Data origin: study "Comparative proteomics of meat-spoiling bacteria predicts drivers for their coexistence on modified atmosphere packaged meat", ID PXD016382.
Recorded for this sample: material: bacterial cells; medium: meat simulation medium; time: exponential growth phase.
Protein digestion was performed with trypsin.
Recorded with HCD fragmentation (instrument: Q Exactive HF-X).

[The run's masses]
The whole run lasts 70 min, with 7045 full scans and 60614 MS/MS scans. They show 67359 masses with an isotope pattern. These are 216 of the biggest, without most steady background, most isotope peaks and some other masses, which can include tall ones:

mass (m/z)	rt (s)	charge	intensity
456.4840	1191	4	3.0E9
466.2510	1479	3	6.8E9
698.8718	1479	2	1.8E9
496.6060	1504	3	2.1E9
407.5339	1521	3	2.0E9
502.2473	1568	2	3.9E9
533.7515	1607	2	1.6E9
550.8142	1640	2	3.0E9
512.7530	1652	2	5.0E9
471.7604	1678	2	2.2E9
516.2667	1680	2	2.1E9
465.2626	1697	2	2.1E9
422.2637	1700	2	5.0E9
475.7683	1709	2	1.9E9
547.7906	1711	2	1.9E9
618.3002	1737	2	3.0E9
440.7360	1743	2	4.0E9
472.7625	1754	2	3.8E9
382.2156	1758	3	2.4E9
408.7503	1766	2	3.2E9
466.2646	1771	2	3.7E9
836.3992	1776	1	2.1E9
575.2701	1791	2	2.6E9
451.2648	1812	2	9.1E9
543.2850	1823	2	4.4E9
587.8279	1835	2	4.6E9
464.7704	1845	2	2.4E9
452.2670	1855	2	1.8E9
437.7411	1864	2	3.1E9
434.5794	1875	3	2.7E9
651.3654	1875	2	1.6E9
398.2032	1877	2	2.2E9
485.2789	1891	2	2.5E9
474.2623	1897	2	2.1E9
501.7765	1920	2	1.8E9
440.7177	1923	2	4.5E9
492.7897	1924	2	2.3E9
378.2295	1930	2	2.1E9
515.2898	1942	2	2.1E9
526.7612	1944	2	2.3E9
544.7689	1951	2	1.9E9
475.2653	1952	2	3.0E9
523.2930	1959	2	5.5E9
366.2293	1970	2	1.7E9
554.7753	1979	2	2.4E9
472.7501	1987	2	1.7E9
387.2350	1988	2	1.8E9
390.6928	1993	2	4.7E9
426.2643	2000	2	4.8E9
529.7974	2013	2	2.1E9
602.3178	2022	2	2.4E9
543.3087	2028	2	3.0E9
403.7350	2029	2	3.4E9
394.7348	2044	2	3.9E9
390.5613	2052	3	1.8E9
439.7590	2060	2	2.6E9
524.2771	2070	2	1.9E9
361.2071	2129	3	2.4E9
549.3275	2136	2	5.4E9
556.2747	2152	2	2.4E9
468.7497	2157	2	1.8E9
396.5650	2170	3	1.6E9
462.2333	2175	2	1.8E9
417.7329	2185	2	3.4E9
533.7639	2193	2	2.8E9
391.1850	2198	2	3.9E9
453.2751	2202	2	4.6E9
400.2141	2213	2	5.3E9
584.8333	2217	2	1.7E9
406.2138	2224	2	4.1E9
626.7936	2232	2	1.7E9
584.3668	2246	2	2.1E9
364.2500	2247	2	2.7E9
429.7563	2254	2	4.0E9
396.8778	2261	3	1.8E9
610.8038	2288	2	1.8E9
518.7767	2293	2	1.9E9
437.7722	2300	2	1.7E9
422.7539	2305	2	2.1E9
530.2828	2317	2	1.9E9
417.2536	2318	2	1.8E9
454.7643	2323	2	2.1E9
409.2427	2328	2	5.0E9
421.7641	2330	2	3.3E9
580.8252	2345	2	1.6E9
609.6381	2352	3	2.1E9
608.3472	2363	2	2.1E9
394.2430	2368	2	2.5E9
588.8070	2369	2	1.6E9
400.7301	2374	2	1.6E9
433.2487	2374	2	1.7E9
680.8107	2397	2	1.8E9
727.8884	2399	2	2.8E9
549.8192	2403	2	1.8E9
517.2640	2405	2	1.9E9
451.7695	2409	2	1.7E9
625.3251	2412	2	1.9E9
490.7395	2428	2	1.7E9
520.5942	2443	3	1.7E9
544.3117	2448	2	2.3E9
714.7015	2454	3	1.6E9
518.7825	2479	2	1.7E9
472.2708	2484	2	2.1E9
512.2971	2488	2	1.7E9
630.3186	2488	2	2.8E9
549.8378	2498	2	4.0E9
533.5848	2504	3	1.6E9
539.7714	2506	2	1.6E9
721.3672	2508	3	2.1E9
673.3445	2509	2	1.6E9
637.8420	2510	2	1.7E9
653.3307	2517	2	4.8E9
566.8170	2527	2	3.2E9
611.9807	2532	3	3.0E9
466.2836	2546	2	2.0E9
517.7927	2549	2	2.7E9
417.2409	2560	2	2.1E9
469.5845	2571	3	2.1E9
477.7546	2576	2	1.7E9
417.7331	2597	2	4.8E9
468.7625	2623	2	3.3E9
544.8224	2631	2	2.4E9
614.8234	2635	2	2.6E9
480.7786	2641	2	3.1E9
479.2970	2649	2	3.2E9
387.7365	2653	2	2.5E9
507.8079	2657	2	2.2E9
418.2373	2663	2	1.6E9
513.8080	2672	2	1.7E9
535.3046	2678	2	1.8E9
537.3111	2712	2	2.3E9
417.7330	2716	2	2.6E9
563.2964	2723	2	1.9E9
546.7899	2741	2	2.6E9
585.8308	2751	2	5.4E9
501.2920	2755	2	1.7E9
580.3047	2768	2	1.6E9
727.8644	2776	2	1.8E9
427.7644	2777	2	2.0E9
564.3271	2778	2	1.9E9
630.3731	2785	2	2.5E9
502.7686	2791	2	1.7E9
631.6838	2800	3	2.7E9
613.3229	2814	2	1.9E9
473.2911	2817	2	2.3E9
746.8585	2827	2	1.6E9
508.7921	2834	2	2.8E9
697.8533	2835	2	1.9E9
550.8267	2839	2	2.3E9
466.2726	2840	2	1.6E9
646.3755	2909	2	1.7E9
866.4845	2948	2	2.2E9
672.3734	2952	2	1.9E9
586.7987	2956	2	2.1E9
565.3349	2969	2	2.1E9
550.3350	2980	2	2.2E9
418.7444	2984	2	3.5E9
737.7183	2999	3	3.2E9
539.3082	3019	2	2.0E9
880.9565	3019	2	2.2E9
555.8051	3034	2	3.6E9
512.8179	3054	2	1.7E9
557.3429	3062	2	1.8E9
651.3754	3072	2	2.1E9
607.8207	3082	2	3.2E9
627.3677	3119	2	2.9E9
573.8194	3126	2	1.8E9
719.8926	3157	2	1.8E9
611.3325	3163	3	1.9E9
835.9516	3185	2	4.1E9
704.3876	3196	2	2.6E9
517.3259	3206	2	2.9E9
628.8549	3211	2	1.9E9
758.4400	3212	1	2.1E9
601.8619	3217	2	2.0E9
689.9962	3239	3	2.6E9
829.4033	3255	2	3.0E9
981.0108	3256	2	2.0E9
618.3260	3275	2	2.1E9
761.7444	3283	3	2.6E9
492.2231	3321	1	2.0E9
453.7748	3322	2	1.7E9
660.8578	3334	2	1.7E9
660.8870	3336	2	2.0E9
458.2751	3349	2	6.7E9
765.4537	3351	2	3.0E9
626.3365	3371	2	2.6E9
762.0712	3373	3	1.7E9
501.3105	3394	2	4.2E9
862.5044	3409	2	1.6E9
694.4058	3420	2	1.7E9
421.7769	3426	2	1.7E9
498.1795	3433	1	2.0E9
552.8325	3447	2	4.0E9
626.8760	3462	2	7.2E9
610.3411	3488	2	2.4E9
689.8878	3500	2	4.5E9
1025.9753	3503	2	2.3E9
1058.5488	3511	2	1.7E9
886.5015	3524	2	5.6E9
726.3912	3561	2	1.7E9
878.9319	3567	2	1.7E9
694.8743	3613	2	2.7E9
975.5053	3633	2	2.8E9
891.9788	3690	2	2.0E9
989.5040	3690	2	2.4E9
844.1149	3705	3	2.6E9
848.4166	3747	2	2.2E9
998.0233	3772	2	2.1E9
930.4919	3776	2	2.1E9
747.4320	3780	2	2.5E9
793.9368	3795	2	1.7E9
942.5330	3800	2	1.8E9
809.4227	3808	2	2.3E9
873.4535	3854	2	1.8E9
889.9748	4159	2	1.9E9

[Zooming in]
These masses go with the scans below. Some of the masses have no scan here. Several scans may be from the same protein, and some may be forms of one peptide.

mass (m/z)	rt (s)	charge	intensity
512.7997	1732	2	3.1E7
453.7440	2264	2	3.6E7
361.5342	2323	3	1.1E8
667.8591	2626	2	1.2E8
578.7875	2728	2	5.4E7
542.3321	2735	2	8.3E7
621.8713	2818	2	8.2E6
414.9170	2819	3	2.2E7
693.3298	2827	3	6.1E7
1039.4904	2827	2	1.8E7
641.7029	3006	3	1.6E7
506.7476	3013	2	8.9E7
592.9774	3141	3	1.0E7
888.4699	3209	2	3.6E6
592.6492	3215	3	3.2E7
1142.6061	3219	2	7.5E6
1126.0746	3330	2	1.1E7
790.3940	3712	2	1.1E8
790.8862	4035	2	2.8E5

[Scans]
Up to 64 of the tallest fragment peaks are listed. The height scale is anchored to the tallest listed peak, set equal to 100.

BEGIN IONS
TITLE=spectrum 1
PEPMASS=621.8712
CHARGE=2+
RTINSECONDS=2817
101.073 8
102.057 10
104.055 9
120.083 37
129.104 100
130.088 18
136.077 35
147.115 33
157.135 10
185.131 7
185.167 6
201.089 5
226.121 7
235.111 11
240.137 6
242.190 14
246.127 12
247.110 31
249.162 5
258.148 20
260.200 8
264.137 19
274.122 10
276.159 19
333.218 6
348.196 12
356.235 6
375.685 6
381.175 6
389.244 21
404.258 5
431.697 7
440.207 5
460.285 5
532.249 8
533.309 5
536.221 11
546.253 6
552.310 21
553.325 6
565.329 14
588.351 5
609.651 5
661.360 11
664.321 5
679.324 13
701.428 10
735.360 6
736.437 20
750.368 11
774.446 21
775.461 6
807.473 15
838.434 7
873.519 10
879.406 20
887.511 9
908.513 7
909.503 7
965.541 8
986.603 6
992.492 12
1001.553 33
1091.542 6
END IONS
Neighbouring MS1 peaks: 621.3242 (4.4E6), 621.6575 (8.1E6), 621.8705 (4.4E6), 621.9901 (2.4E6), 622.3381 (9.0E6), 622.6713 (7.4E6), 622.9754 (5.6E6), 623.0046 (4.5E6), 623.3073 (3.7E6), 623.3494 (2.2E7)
Proposed sequence: LKNWLQAELK
Confidence: very high
From: a variant or close relative of GTP-binding protein YqeH, required for biogenesis of 30S ribosome subunit (yqeH, A0A9Q3XTC7)
Peak identities: 101.073 immonium Q; 102.057 immonium E; 129.104 y1-H2O; 130.088 y1-NH3; 147.115 y1; 242.190 b2; 260.200 y2; 356.235 b3; 389.244 y3; 460.285 y4; 565.329 y9²⁺; 701.428 y6; 887.511 y7; 965.541 b8-H2O; 1001.553 y8

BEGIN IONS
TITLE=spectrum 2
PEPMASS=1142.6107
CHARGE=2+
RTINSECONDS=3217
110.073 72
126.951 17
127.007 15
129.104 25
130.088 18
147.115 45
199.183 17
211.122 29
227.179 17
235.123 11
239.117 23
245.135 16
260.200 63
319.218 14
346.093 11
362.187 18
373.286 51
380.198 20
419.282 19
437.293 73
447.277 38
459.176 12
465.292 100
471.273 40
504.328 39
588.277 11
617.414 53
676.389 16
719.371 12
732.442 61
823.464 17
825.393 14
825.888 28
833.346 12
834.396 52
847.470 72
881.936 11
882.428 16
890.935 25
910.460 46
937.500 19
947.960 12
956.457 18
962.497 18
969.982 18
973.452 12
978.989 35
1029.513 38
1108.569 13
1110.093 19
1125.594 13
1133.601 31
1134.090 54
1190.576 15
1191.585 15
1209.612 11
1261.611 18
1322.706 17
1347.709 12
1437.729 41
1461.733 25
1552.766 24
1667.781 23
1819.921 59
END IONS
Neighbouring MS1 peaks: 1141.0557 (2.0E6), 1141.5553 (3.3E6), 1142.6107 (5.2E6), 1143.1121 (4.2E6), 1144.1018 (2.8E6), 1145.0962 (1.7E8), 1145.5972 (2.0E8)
Proposed sequence: unassigned

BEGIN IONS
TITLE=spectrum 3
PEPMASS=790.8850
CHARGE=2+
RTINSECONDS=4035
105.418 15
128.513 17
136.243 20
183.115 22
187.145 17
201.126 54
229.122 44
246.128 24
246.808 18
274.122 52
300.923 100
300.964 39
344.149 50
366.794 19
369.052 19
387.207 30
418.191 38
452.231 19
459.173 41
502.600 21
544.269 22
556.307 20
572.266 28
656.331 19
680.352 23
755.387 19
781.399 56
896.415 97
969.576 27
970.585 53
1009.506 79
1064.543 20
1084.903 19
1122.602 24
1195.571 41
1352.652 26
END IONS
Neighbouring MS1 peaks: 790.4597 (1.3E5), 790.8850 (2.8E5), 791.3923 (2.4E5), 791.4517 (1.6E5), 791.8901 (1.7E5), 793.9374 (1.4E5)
Proposed sequence: N(deam)LDDLLDTIDNYR
Confidence: very high
From: GTP-binding protein YqeH, required for biogenesis of 30S ribosome subunit (yqeH, A0A9Q3XTC7)
Peak identities: 201.126 a2; 229.122 b2; 344.149 b3; 452.231 y3; 459.173 b4; 544.269 a5; 572.266 b5; 680.352 y5; 781.399 y6; 896.415 y7; 1009.506 y8; 1122.602 y9; 1352.652 y11

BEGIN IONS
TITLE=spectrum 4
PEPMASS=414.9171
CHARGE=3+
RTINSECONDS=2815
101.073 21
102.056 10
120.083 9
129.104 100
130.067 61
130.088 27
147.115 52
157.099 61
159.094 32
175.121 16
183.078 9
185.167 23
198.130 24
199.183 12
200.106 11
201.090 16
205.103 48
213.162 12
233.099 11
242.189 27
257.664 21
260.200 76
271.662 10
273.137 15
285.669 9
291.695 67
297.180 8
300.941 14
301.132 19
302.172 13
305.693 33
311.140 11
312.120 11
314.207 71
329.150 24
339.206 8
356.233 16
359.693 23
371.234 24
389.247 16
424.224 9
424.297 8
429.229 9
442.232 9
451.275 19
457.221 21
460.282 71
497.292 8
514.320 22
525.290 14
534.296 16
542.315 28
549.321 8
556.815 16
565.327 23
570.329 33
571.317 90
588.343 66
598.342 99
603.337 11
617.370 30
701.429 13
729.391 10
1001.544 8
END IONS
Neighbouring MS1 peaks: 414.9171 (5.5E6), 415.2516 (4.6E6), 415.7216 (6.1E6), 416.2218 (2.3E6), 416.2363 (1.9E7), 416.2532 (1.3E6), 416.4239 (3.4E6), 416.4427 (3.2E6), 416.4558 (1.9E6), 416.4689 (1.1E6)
Same neutral mass as scan 1, at another charge and at about the same time. Shared peaks include scan 1's b2, b3, y1, y2, y3, y4, y6 and y9²⁺.
Proposed sequence: LKNWLQAELK
Confidence: very high
From: a variant or close relative of GTP-binding protein YqeH, required for biogenesis of 30S ribosome subunit (yqeH, A0A9Q3XTC7)
Peak identities: 101.073 immonium Q; 102.056 immonium E; 129.104 y1-H2O; 130.088 y1-NH3; 147.115 y1; 159.094 immonium W; 242.189 b2; 260.200 y2; 271.662 b4²⁺; 285.669 y5-H2O²⁺; 311.140 internal QAE-H2O; 329.150 internal QAE; 339.206 b3-NH3; 356.233 b3; 371.234 y3-H2O; 389.247 y3; 429.229 internal KNW; 442.232 internal LQAE; 460.282 y4; 514.320 a4; 525.290 b4-NH3; 542.315 b4; 556.815 y9-NH3²⁺; 565.327 y9²⁺; 570.329 y5-H2O; 571.317 y5-NH3; 588.343 y5; 701.429 y6

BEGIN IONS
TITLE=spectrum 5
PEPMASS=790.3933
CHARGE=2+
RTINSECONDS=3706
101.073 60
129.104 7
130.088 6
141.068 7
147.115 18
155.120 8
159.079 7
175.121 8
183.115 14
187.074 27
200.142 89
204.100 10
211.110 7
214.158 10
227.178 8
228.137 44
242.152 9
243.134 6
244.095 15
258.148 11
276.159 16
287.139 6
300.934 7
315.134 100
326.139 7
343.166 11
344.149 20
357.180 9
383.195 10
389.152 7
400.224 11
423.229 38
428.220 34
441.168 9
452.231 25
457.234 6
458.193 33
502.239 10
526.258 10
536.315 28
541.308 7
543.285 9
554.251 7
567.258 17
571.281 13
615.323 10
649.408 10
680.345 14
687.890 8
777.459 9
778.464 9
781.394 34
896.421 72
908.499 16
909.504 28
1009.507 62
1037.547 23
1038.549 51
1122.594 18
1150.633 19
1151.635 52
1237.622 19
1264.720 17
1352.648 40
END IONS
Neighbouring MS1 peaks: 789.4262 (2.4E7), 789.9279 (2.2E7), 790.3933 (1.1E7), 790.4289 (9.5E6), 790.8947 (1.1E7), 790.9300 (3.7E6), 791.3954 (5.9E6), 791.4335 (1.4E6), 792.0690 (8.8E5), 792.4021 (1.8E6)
Relative to scan 3, the neutral mass is about 0.98 Da lighter. Recurring here: that scan's y3, y5, y6, y7, y8, y9 and y11. Moved by the same mass: that scan's b2 to 228.137, b3 to 343.166, b4 to 458.193, b5 to 571.281.
Proposed sequence: NLDDLLDTIDNYR
Confidence: very high
From: GTP-binding protein YqeH, required for biogenesis of 30S ribosome subunit (yqeH, A0A9Q3XTC7)
Peak identities: 175.121 y1; 200.142 a2; 211.110 b2-NH3; 228.137 b2; 326.139 b3-NH3; 343.166 b3; 344.149 internal LDD; 441.168 b4-NH3; 452.231 y3; 457.234 internal LDDL; 458.193 b4; 543.285 a5; 554.251 b5-NH3; 567.258 y4; 571.281 b5; 680.345 y5; 781.394 y6; 896.421 y7; 1009.507 y8; 1122.594 y9; 1237.622 y10; 1352.648 y11
Probable co-eluting peptide: ADQLLEMQILFEK [z=2] - 147.115 y1; 187.074 b2; 276.159 y2; 315.134 b3; 423.229 y3; 428.220 b4; 536.315 y4; 541.308 b5; 777.459 y6; 908.499 y7; 1037.547 y8; 1150.633 y9

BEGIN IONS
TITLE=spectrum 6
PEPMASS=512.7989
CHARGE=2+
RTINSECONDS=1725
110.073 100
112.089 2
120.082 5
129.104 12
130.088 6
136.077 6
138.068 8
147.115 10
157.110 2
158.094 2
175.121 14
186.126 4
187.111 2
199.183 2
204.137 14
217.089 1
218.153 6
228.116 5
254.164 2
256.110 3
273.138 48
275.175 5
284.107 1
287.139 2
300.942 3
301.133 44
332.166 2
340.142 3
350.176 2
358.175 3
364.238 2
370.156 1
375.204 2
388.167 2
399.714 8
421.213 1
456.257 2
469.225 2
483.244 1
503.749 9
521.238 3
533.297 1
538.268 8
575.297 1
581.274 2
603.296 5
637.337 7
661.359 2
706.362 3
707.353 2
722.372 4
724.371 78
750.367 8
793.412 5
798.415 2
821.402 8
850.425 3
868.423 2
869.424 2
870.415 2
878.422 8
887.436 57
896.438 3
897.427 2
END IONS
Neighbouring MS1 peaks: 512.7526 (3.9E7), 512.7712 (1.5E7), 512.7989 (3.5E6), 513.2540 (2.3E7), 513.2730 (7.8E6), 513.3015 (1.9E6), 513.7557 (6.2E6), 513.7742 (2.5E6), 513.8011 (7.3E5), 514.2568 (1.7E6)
Proposed sequence: LLHQISDAK
Confidence: very high
From: GTP-binding protein YqeH, required for biogenesis of 30S ribosome subunit (yqeH, A0A9Q3XTC7)
Peak identities: 110.073 immonium H; 129.104 y1-H2O; 130.088 y1-NH3; 147.115 y1; 199.183 a2; 218.153 y2; 364.238 b3; 399.714 y7²⁺; 456.257 y8²⁺; 533.297 y5; 661.359 y6; 798.415 y7
Probable co-eluting peptide: HYSVYAER [z=2] - 175.121 y1; 301.133 b2; 375.204 y3; 388.167 b3; 538.268 y4; 637.337 y5; 724.371 y6; 887.436 y7

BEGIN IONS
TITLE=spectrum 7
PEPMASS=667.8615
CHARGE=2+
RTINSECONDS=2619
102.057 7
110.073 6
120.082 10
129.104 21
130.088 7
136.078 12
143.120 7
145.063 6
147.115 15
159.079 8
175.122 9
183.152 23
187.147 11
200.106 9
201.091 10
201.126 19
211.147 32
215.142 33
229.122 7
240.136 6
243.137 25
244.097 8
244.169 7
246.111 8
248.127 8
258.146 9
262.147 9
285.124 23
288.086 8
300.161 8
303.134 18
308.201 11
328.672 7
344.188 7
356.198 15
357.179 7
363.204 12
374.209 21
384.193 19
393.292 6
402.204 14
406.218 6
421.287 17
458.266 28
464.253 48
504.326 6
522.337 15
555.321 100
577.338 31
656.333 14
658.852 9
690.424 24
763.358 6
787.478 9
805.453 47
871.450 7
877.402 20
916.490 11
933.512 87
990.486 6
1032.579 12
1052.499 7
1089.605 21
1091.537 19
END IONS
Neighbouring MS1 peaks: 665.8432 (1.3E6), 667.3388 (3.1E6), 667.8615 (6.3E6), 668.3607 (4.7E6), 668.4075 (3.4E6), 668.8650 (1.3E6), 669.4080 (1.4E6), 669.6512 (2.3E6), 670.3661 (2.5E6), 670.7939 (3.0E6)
Proposed sequence: SGTGVQDLITTSR
Confidence: very high
From: GTP-binding protein YqeH, required for biogenesis of 30S ribosome subunit (yqeH, A0A9Q3XTC7)
Peak identities: 145.063 b2; 175.122 y1; 240.136 internal TGV-H2O; 246.111 b3; 258.146 internal TGV; 285.124 b4-H2O; 303.134 b4; 357.179 internal QDL; 363.204 y3; 374.209 a5; 384.193 b5-H2O; 402.204 b5; 464.253 y4; 577.338 y5; 658.852 prec-H2O²⁺; 690.424 y6; 805.453 y7; 916.490 y8-NH3; 933.512 y8; 1032.579 y9; 1089.605 y10

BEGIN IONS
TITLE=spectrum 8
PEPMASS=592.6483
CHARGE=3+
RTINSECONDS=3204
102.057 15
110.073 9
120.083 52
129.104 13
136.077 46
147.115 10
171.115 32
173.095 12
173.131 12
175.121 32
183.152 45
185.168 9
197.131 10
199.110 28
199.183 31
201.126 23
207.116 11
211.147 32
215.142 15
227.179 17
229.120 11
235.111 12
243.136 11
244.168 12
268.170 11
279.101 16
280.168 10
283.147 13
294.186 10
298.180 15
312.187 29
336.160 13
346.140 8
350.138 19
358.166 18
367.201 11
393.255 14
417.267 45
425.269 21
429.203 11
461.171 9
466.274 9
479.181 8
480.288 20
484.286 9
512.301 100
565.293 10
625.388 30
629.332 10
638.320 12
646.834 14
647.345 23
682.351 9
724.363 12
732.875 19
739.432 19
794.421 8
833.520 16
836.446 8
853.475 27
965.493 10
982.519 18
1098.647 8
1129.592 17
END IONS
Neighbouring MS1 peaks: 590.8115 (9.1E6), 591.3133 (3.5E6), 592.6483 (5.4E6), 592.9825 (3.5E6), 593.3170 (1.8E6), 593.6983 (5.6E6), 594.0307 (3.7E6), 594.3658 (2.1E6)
Proposed sequence: TPITAYFENNLSLHR
Confidence: very high
From: GTP-binding protein YqeH, required for biogenesis of 30S ribosome subunit (yqeH, A0A9Q3XTC7)
Peak identities: 102.057 immonium E; 110.073 immonium H; 120.083 immonium F; 136.077 immonium Y; 171.115 a2; 173.095 internal TA; 173.131 internal LS-CO; 175.121 y1; 183.152 internal PI-CO; 197.131 internal IT-H2O; 199.110 b2; 201.126 internal LS; 207.116 internal AY-CO; 211.147 internal PI; 215.142 internal IT; 235.111 internal AY; 294.186 b3-H2O; 336.160 internal TAY; 425.269 y3; 466.274 b5-H2O; 484.286 b5; 512.301 y4; 565.293 y9²⁺; 625.388 y5; 629.332 b6-H2O; 638.320 y10-NH3²⁺; 646.834 y10²⁺; 647.345 b6; 682.351 y11²⁺; 724.363 y12-NH3²⁺; 732.875 y12²⁺; 739.432 y6; 794.421 b7; 836.446 y7-NH3; 853.475 y7; 965.493 y8-NH3; 982.519 y8; 1129.592 y9

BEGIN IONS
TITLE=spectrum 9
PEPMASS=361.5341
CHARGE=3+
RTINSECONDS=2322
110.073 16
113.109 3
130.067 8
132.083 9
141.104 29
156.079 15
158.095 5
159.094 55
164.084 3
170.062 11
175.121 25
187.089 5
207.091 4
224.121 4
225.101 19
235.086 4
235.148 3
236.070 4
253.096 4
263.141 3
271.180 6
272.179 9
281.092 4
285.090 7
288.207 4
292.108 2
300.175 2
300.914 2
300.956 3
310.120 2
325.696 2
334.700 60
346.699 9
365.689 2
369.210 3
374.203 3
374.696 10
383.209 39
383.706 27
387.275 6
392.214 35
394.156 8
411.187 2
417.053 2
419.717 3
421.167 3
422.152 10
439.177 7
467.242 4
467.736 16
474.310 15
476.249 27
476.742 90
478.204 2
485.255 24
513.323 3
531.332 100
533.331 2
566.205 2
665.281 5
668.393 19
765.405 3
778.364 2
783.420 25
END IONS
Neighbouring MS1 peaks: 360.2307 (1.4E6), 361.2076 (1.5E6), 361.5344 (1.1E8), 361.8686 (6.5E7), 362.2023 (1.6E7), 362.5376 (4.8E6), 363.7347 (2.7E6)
Proposed sequence: WIHVAGTNGK
Confidence: moderate
From: Dihydrofolate synthase/folylpolyglutamate synthase (folC, A0A2X0R2X6, Brochothrix thermosphacta), if the peptide is right
Peak identities: 110.073 immonium H; 159.094 immonium W; 272.179 a2; 300.175 b2; 374.203 b7-H2O²⁺; 383.209 b7²⁺; 383.706 y8-NH3²⁺; 392.214 y8²⁺; 476.249 y5; 765.405 b7; 783.420 y8
Probable co-eluting peptide: LWNHGSVIR [z=3] - 175.121 y1; 288.207 y2; 387.275 y3; 474.310 y4; 531.332 y5; 668.393 y6

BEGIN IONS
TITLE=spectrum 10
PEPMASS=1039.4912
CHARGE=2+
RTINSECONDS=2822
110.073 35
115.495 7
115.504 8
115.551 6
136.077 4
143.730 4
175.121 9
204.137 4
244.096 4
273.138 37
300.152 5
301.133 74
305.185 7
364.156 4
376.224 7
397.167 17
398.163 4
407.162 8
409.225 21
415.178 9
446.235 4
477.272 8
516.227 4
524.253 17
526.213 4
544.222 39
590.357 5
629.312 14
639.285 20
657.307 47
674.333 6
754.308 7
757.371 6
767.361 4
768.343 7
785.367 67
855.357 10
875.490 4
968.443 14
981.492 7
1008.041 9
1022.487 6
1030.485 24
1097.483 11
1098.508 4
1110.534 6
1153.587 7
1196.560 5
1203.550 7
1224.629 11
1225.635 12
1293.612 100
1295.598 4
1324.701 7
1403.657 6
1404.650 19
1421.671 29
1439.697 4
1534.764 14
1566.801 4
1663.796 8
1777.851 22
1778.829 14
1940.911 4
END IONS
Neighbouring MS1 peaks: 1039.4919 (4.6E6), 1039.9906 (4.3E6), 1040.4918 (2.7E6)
Proposed sequence: HYNEIQPVELTDDDFSR
Confidence: very high
From: GTP-binding protein YqeH, required for biogenesis of 30S ribosome subunit (yqeH, A0A9Q3XTC7)
Peak identities: 110.073 immonium H; 136.077 immonium Y; 175.121 y1; 244.096 internal NE; 273.138 a2; 301.133 b2; 397.167 b3-H2O; 407.162 internal YNE; 409.225 y3; 415.178 b3; 516.227 a4; 524.253 y4; 526.213 b4-H2O; 544.222 b4; 629.312 a5; 639.285 y5; 657.307 b5; 754.308 y6; 757.371 a6; 767.361 b6-H2O; 768.343 b6-NH3; 785.367 b6; 855.357 y7; 968.443 y8; 981.492 b8; 1030.485 prec-H2O²⁺; 1097.483 y9; 1110.534 b9; 1196.560 y10; 1293.612 y11; 1403.657 y12-H2O; 1404.650 y12-NH3; 1421.671 y12; 1439.697 b12; 1534.764 y13; 1663.796 y14; 1777.851 y15; 1940.911 y16

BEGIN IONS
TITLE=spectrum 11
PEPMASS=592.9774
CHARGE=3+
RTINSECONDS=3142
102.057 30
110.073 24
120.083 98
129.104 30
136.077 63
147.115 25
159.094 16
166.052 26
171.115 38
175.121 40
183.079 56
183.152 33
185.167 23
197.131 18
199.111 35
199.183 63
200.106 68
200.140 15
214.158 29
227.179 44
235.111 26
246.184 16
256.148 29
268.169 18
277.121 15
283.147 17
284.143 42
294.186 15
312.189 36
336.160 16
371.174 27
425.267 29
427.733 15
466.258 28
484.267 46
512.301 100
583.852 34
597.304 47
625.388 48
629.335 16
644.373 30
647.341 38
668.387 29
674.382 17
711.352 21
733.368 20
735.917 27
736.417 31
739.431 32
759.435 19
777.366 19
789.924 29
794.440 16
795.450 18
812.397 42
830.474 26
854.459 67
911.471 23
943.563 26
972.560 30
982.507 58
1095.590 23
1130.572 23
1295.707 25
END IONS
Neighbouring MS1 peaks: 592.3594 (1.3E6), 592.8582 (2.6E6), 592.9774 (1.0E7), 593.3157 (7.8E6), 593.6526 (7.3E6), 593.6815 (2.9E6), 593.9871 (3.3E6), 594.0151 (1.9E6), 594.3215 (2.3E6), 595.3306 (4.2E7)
Compared with scan 8, this peptide measures about 0.99 Da heavier. Shared peaks include that scan's b2, y1, y3, y4, y5 and y6. Shifted by that mass, divided by the ion's charge: that scan's y7 to 854.459, y9 to 1130.572, y12²⁺ to 733.368.
Proposed sequence: TPITAYFEN(deam)NLSLHR
Confidence: high
Other contenders: TPITAYFENN(deam)LSLHR (very low)
Same sequence; the site is what is uncertain.
From: GTP-binding protein YqeH, required for biogenesis of 30S ribosome subunit (yqeH, A0A9Q3XTC7)
Peak identities, taking the likeliest candidate: 102.057 immonium E; 110.073 immonium H; 120.083 immonium F; 136.077 immonium Y; 171.115 a2; 175.121 y1; 199.111 b2; 294.186 b3-H2O; 336.160 internal TAY; 425.267 y3; 427.733 y7²⁺; 512.301 y4; 625.388 y5; 629.335 b6-H2O; 733.368 y12²⁺; 739.431 y6; 854.459 y7; 1130.572 y9

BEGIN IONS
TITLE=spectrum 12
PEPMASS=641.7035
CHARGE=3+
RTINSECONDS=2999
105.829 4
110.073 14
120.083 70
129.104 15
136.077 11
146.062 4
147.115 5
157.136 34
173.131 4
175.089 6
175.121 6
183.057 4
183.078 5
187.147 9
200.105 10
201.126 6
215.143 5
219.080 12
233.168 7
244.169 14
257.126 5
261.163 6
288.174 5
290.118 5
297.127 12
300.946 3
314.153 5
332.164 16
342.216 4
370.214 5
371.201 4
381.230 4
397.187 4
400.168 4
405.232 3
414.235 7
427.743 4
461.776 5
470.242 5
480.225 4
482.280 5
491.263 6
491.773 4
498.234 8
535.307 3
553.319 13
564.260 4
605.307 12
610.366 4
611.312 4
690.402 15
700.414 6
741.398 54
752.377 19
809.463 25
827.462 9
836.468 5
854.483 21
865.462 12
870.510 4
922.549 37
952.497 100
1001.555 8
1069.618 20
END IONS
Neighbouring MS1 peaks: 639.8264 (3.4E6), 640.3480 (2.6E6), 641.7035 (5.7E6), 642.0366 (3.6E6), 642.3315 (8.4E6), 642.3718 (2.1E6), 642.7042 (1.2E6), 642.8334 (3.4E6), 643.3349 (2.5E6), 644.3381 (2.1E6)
Proposed sequence: AQGIKPVDIFLTSATHPK
Confidence: very high
From: GTP-binding protein YqeH, required for biogenesis of 30S ribosome subunit (yqeH, A0A9Q3XTC7)
Peak identities: 110.073 immonium H; 120.083 immonium F; 129.104 y1-H2O; 147.115 y1; 183.078 b2-NH3; 187.147 internal LT-CO; 200.105 b2; 215.143 internal LT; 233.168 internal IF-CO; 244.169 y2; 257.126 b3; 261.163 internal IF; 342.216 a4; 370.214 b4; 371.201 y7²⁺; 381.230 y3; 397.187 internal SATH; 405.232 b8²⁺; 427.743 y8²⁺; 461.776 b9²⁺; 482.280 y4; 535.307 b10²⁺; 553.319 y5; 741.398 y7; 809.463 b8; 836.468 y8-H2O; 854.483 y8; 922.549 b9; 1001.555 y9; 1069.618 b10

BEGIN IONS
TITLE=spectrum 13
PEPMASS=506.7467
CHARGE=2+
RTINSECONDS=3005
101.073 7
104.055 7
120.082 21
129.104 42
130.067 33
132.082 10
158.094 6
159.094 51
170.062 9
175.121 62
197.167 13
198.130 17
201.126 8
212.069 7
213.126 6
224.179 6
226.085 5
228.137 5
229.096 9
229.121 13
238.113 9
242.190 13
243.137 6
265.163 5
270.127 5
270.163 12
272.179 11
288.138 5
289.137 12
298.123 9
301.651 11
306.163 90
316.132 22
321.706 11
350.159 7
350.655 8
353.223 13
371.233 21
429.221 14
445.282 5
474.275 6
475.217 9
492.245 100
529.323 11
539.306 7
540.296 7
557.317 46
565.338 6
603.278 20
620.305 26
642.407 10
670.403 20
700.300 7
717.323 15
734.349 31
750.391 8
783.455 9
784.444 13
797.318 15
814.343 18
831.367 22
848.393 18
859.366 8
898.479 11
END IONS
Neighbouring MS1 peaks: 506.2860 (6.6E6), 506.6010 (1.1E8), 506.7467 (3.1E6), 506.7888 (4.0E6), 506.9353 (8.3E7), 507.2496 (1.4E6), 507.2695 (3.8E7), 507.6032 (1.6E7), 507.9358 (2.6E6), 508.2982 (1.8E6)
Proposed sequence: FDFELGER
Confidence: low
From: GTP-binding protein YqeH, required for biogenesis of 30S ribosome subunit (yqeH, A0A9Q3XTC7), if the peptide is right
Peak identities: 120.082 immonium F; 158.094 y1-NH3; 175.121 y1; 229.121 y4-NH3²⁺; 474.275 y4; 750.391 y6; 848.393 y7-NH3

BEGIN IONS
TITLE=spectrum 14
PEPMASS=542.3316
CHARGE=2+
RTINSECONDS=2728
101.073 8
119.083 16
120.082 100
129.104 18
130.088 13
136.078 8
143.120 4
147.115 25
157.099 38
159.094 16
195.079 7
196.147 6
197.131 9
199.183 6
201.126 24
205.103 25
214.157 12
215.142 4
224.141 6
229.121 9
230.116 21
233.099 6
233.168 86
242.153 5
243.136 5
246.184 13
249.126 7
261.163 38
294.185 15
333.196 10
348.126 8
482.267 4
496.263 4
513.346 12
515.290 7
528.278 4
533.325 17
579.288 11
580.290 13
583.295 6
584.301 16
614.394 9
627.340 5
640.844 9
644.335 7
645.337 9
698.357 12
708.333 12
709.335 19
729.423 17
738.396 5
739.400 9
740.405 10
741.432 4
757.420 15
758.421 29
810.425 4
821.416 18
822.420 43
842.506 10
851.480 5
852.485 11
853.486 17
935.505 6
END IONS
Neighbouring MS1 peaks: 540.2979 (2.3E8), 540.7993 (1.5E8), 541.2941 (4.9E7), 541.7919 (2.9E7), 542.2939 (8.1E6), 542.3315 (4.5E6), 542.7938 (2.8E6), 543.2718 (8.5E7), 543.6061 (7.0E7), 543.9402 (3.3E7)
Proposed sequence: QLIDTPGIVK
Confidence: very high
From: GTP-binding protein YqeH, required for biogenesis of 30S ribosome subunit (yqeH, A0A9Q3XTC7)
Peak identities: 101.073 a1; 129.104 y1-H2O; 130.088 y1-NH3; 147.115 y1; 214.157 a2; 224.141 b2-H2O; 242.153 b2; 246.184 y2; 513.346 y5; 533.325 prec-H2O²⁺; 614.394 y6; 729.423 y7; 842.506 y8
Probable co-eluting peptide: TMDIGGDKNLSYWK [z=3] - 233.099 b2; 333.196 y2; 348.126 b3; 496.263 y3; 583.295 y4; 810.425 y6

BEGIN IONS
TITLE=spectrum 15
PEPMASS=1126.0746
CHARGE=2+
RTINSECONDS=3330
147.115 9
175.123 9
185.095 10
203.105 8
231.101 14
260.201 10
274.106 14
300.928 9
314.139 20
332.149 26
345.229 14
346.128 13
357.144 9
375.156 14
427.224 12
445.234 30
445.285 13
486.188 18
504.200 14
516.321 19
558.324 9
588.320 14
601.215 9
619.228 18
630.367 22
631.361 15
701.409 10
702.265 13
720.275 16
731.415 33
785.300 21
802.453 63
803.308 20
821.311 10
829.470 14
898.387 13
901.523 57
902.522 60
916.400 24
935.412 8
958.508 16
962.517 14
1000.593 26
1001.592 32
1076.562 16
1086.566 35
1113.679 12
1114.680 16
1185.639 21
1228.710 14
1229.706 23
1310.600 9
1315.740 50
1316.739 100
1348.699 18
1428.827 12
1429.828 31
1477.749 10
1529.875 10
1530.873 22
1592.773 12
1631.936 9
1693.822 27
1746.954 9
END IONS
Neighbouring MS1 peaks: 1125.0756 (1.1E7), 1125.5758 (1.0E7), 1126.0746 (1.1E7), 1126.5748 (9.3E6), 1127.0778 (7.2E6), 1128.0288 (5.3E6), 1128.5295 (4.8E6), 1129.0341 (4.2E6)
Proposed sequence: TTELITDEYVQEQLNEGLR
Confidence: very high
From: GTP-binding protein YqeH, required for biogenesis of 30S ribosome subunit (yqeH, A0A9Q3XTC7)
Peak identities: 175.123 y1; 185.095 b2-H2O; 203.105 b2; 314.139 b3-H2O; 332.149 b3; 345.229 y3; 346.128 internal TDE; 427.224 b4-H2O; 445.234 b4; 558.324 b5; 588.320 y5; 701.409 y6; 829.470 y7; 958.508 y8; 1086.566 y9; 1185.639 y10; 1348.699 y11; 1477.749 y12; 1592.773 y13; 1693.822 y14
Probable co-eluting peptide: SGETEDTTISDLVVATNAGQIK [z=2] - 147.115 y1; 260.201 y2; 274.106 b3; 375.156 b4; 445.285 y4; 504.200 b5; 516.321 y5; 619.228 b6; 630.367 y6; 720.275 b7; 731.415 y7; 802.453 y8; 901.523 y9; 1000.593 y10; 1113.679 y11; 1228.710 y12; 1315.740 y13; 1428.827 y14; 1529.875 y15

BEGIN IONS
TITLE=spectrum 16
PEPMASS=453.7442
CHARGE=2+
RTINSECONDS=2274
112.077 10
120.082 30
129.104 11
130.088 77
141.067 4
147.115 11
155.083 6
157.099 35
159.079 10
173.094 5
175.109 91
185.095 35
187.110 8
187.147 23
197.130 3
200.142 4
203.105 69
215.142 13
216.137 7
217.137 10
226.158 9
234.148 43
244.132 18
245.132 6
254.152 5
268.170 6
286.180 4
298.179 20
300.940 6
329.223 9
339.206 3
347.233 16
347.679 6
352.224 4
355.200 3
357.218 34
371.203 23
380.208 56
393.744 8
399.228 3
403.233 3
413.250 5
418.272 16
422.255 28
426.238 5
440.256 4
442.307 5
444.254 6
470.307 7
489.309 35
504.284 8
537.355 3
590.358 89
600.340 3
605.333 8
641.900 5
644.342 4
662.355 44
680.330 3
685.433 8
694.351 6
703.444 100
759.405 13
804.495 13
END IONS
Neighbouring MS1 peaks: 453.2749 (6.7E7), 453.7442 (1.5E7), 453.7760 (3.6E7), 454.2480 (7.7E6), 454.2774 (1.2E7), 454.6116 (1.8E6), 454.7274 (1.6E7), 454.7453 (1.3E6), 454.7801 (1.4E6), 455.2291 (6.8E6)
Proposed sequence: FPGTTLDR
Confidence: very high
From: GTP-binding protein YqeH, required for biogenesis of 30S ribosome subunit (yqeH, A0A9Q3XTC7)
Peak identities: 120.082 immonium F; 217.137 a2; 244.132 y4-NH3²⁺; 245.132 b2; 371.203 y7-H2O²⁺; 380.208 y7²⁺; 403.233 y3; 504.284 y4; 605.333 y5; 644.342 y6-H2O; 662.355 y6; 759.405 y7
Probable co-eluting peptide: TTLTAAISK [z=2] - 147.115 y1; 203.105 b2; 234.148 y2; 347.233 y3; 418.272 y4; 489.309 y5; 590.358 y6; 703.444 y7; 804.495 y8

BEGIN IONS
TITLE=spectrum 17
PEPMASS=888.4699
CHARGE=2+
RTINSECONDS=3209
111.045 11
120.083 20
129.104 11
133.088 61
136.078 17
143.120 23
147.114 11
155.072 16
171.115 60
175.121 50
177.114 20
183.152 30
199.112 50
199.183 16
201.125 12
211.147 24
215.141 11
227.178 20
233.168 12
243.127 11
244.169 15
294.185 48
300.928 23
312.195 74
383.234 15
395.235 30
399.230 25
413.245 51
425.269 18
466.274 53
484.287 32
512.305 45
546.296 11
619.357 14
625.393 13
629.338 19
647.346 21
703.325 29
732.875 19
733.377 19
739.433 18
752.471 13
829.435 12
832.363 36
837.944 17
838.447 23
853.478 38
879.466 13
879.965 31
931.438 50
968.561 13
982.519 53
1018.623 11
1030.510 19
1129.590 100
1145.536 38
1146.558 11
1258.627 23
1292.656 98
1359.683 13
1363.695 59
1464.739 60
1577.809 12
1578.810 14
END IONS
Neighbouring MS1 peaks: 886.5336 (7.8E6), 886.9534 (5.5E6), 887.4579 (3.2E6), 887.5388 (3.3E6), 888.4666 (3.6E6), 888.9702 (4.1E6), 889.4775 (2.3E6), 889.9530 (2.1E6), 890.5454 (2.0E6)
The same neutral mass as scan 8, in a different charge state and at about the same time. Recurring here: that scan's y3, y4, y5, y6, y7, y8, y9 and y12²⁺.
Proposed sequence: TPITAYFENNLSLHR
Confidence: very high
From: GTP-binding protein YqeH, required for biogenesis of 30S ribosome subunit (yqeH, A0A9Q3XTC7)
Peak identities: 120.083 immonium F; 136.078 immonium Y; 171.115 a2; 175.121 y1; 183.152 internal PI-CO; 199.112 b2; 201.125 internal LS; 211.147 internal PI; 215.141 internal IT; 294.185 b3-H2O; 312.195 b3; 383.234 internal PITA; 395.235 b4-H2O; 413.245 b4; 425.269 y3; 466.274 b5-H2O; 484.287 b5; 512.305 y4; 546.296 internal PITAY; 619.357 a6; 625.393 y5; 629.338 b6-H2O; 647.346 b6; 732.875 y12²⁺; 733.377 y12²⁺ M+1; 739.433 y6; 829.435 y14-NH3²⁺; 837.944 y14²⁺; 838.447 y14²⁺ M+1; 853.478 y7; 879.466 prec-H2O²⁺; 982.519 y8; 1129.590 y9; 1292.656 y10; 1363.695 y11

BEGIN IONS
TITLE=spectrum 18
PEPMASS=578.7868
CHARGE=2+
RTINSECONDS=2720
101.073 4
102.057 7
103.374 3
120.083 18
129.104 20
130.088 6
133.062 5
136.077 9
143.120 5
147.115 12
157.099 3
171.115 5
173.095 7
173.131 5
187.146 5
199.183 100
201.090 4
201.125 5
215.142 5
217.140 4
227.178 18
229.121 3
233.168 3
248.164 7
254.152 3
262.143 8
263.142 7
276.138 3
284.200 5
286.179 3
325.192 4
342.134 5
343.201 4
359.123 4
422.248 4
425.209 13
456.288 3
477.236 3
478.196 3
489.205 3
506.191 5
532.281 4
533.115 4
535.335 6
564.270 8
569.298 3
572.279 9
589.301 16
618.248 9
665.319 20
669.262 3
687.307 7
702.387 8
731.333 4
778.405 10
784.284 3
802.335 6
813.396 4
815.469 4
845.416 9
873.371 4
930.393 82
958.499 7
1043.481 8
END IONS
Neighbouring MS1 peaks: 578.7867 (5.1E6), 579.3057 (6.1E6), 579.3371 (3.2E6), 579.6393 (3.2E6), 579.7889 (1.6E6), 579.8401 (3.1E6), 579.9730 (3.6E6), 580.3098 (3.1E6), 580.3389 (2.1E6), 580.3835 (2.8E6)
Proposed sequence: LIGADDFYDK
Confidence: very high
From: GTP-binding protein YqeH, required for biogenesis of 30S ribosome subunit (yqeH, A0A9Q3XTC7)
Peak identities: 120.083 immonium F; 129.104 y1-H2O; 130.088 y1-NH3; 136.077 immonium Y; 143.120 internal IG-CO; 147.115 y1; 171.115 internal IG; 199.183 a2; 227.178 b2; 262.143 y2; 284.200 b3; 359.123 internal GADD; 425.209 y3; 572.279 y4; 687.307 y5; 802.335 y6; 873.371 y7; 930.393 y8; 1043.481 y9
Probable co-eluting peptide: KVPEDFEIITSNDTK [z=3] - 248.164 y2; 477.236 y4; 564.270 y5; 569.298 b5; 665.319 y6; 778.405 y7; 845.416 b7; 958.499 b8

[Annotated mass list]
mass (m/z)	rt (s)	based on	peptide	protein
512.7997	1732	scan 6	LLHQISDAK	yqeH
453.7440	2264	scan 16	FPGTTLDR	yqeH
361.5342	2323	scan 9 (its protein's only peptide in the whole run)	WIHVAGTNGK (uncertain)	folC, if the peptide is right (rests on one peptide)
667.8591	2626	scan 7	SGTGVQDLITTSR	yqeH
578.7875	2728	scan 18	LIGADDFYDK	yqeH
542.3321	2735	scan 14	QLIDTPGIVK	yqeH
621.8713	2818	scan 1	LKNWLQAELK	a variant or close relative of yqeH
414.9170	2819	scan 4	LKNWLQAELK	a variant or close relative of yqeH
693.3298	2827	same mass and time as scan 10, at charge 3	HYNEIQPVELTDDDFSR	yqeH
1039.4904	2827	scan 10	HYNEIQPVELTDDDFSR	yqeH
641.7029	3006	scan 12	AQGIKPVDIFLTSATHPK	yqeH
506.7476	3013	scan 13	FDFELGER (only a guess)	yqeH, if the peptide is right
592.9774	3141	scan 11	TPITAYFEN(deam)NLSLHR (site uncertain)	yqeH
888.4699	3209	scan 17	TPITAYFENNLSLHR	yqeH
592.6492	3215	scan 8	TPITAYFENNLSLHR	yqeH
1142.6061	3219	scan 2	unknown	-
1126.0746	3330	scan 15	TTELITDEYVQEQLNEGLR	yqeH
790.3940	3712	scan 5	NLDDLLDTIDNYR	yqeH
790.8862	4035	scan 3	N(deam)LDDLLDTIDNYR	yqeH

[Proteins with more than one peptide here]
- Scans 1, 3, 4, 5, 6, 7, 8, 10, 11, 12, 14, 15, 16, 17 and 18: 11 peptides of GTP-binding protein YqeH, required for biogenesis of 30S ribosome subunit (yqeH, A0A9Q3XTC7) or of its close relatives. Scan 13 may belong here too.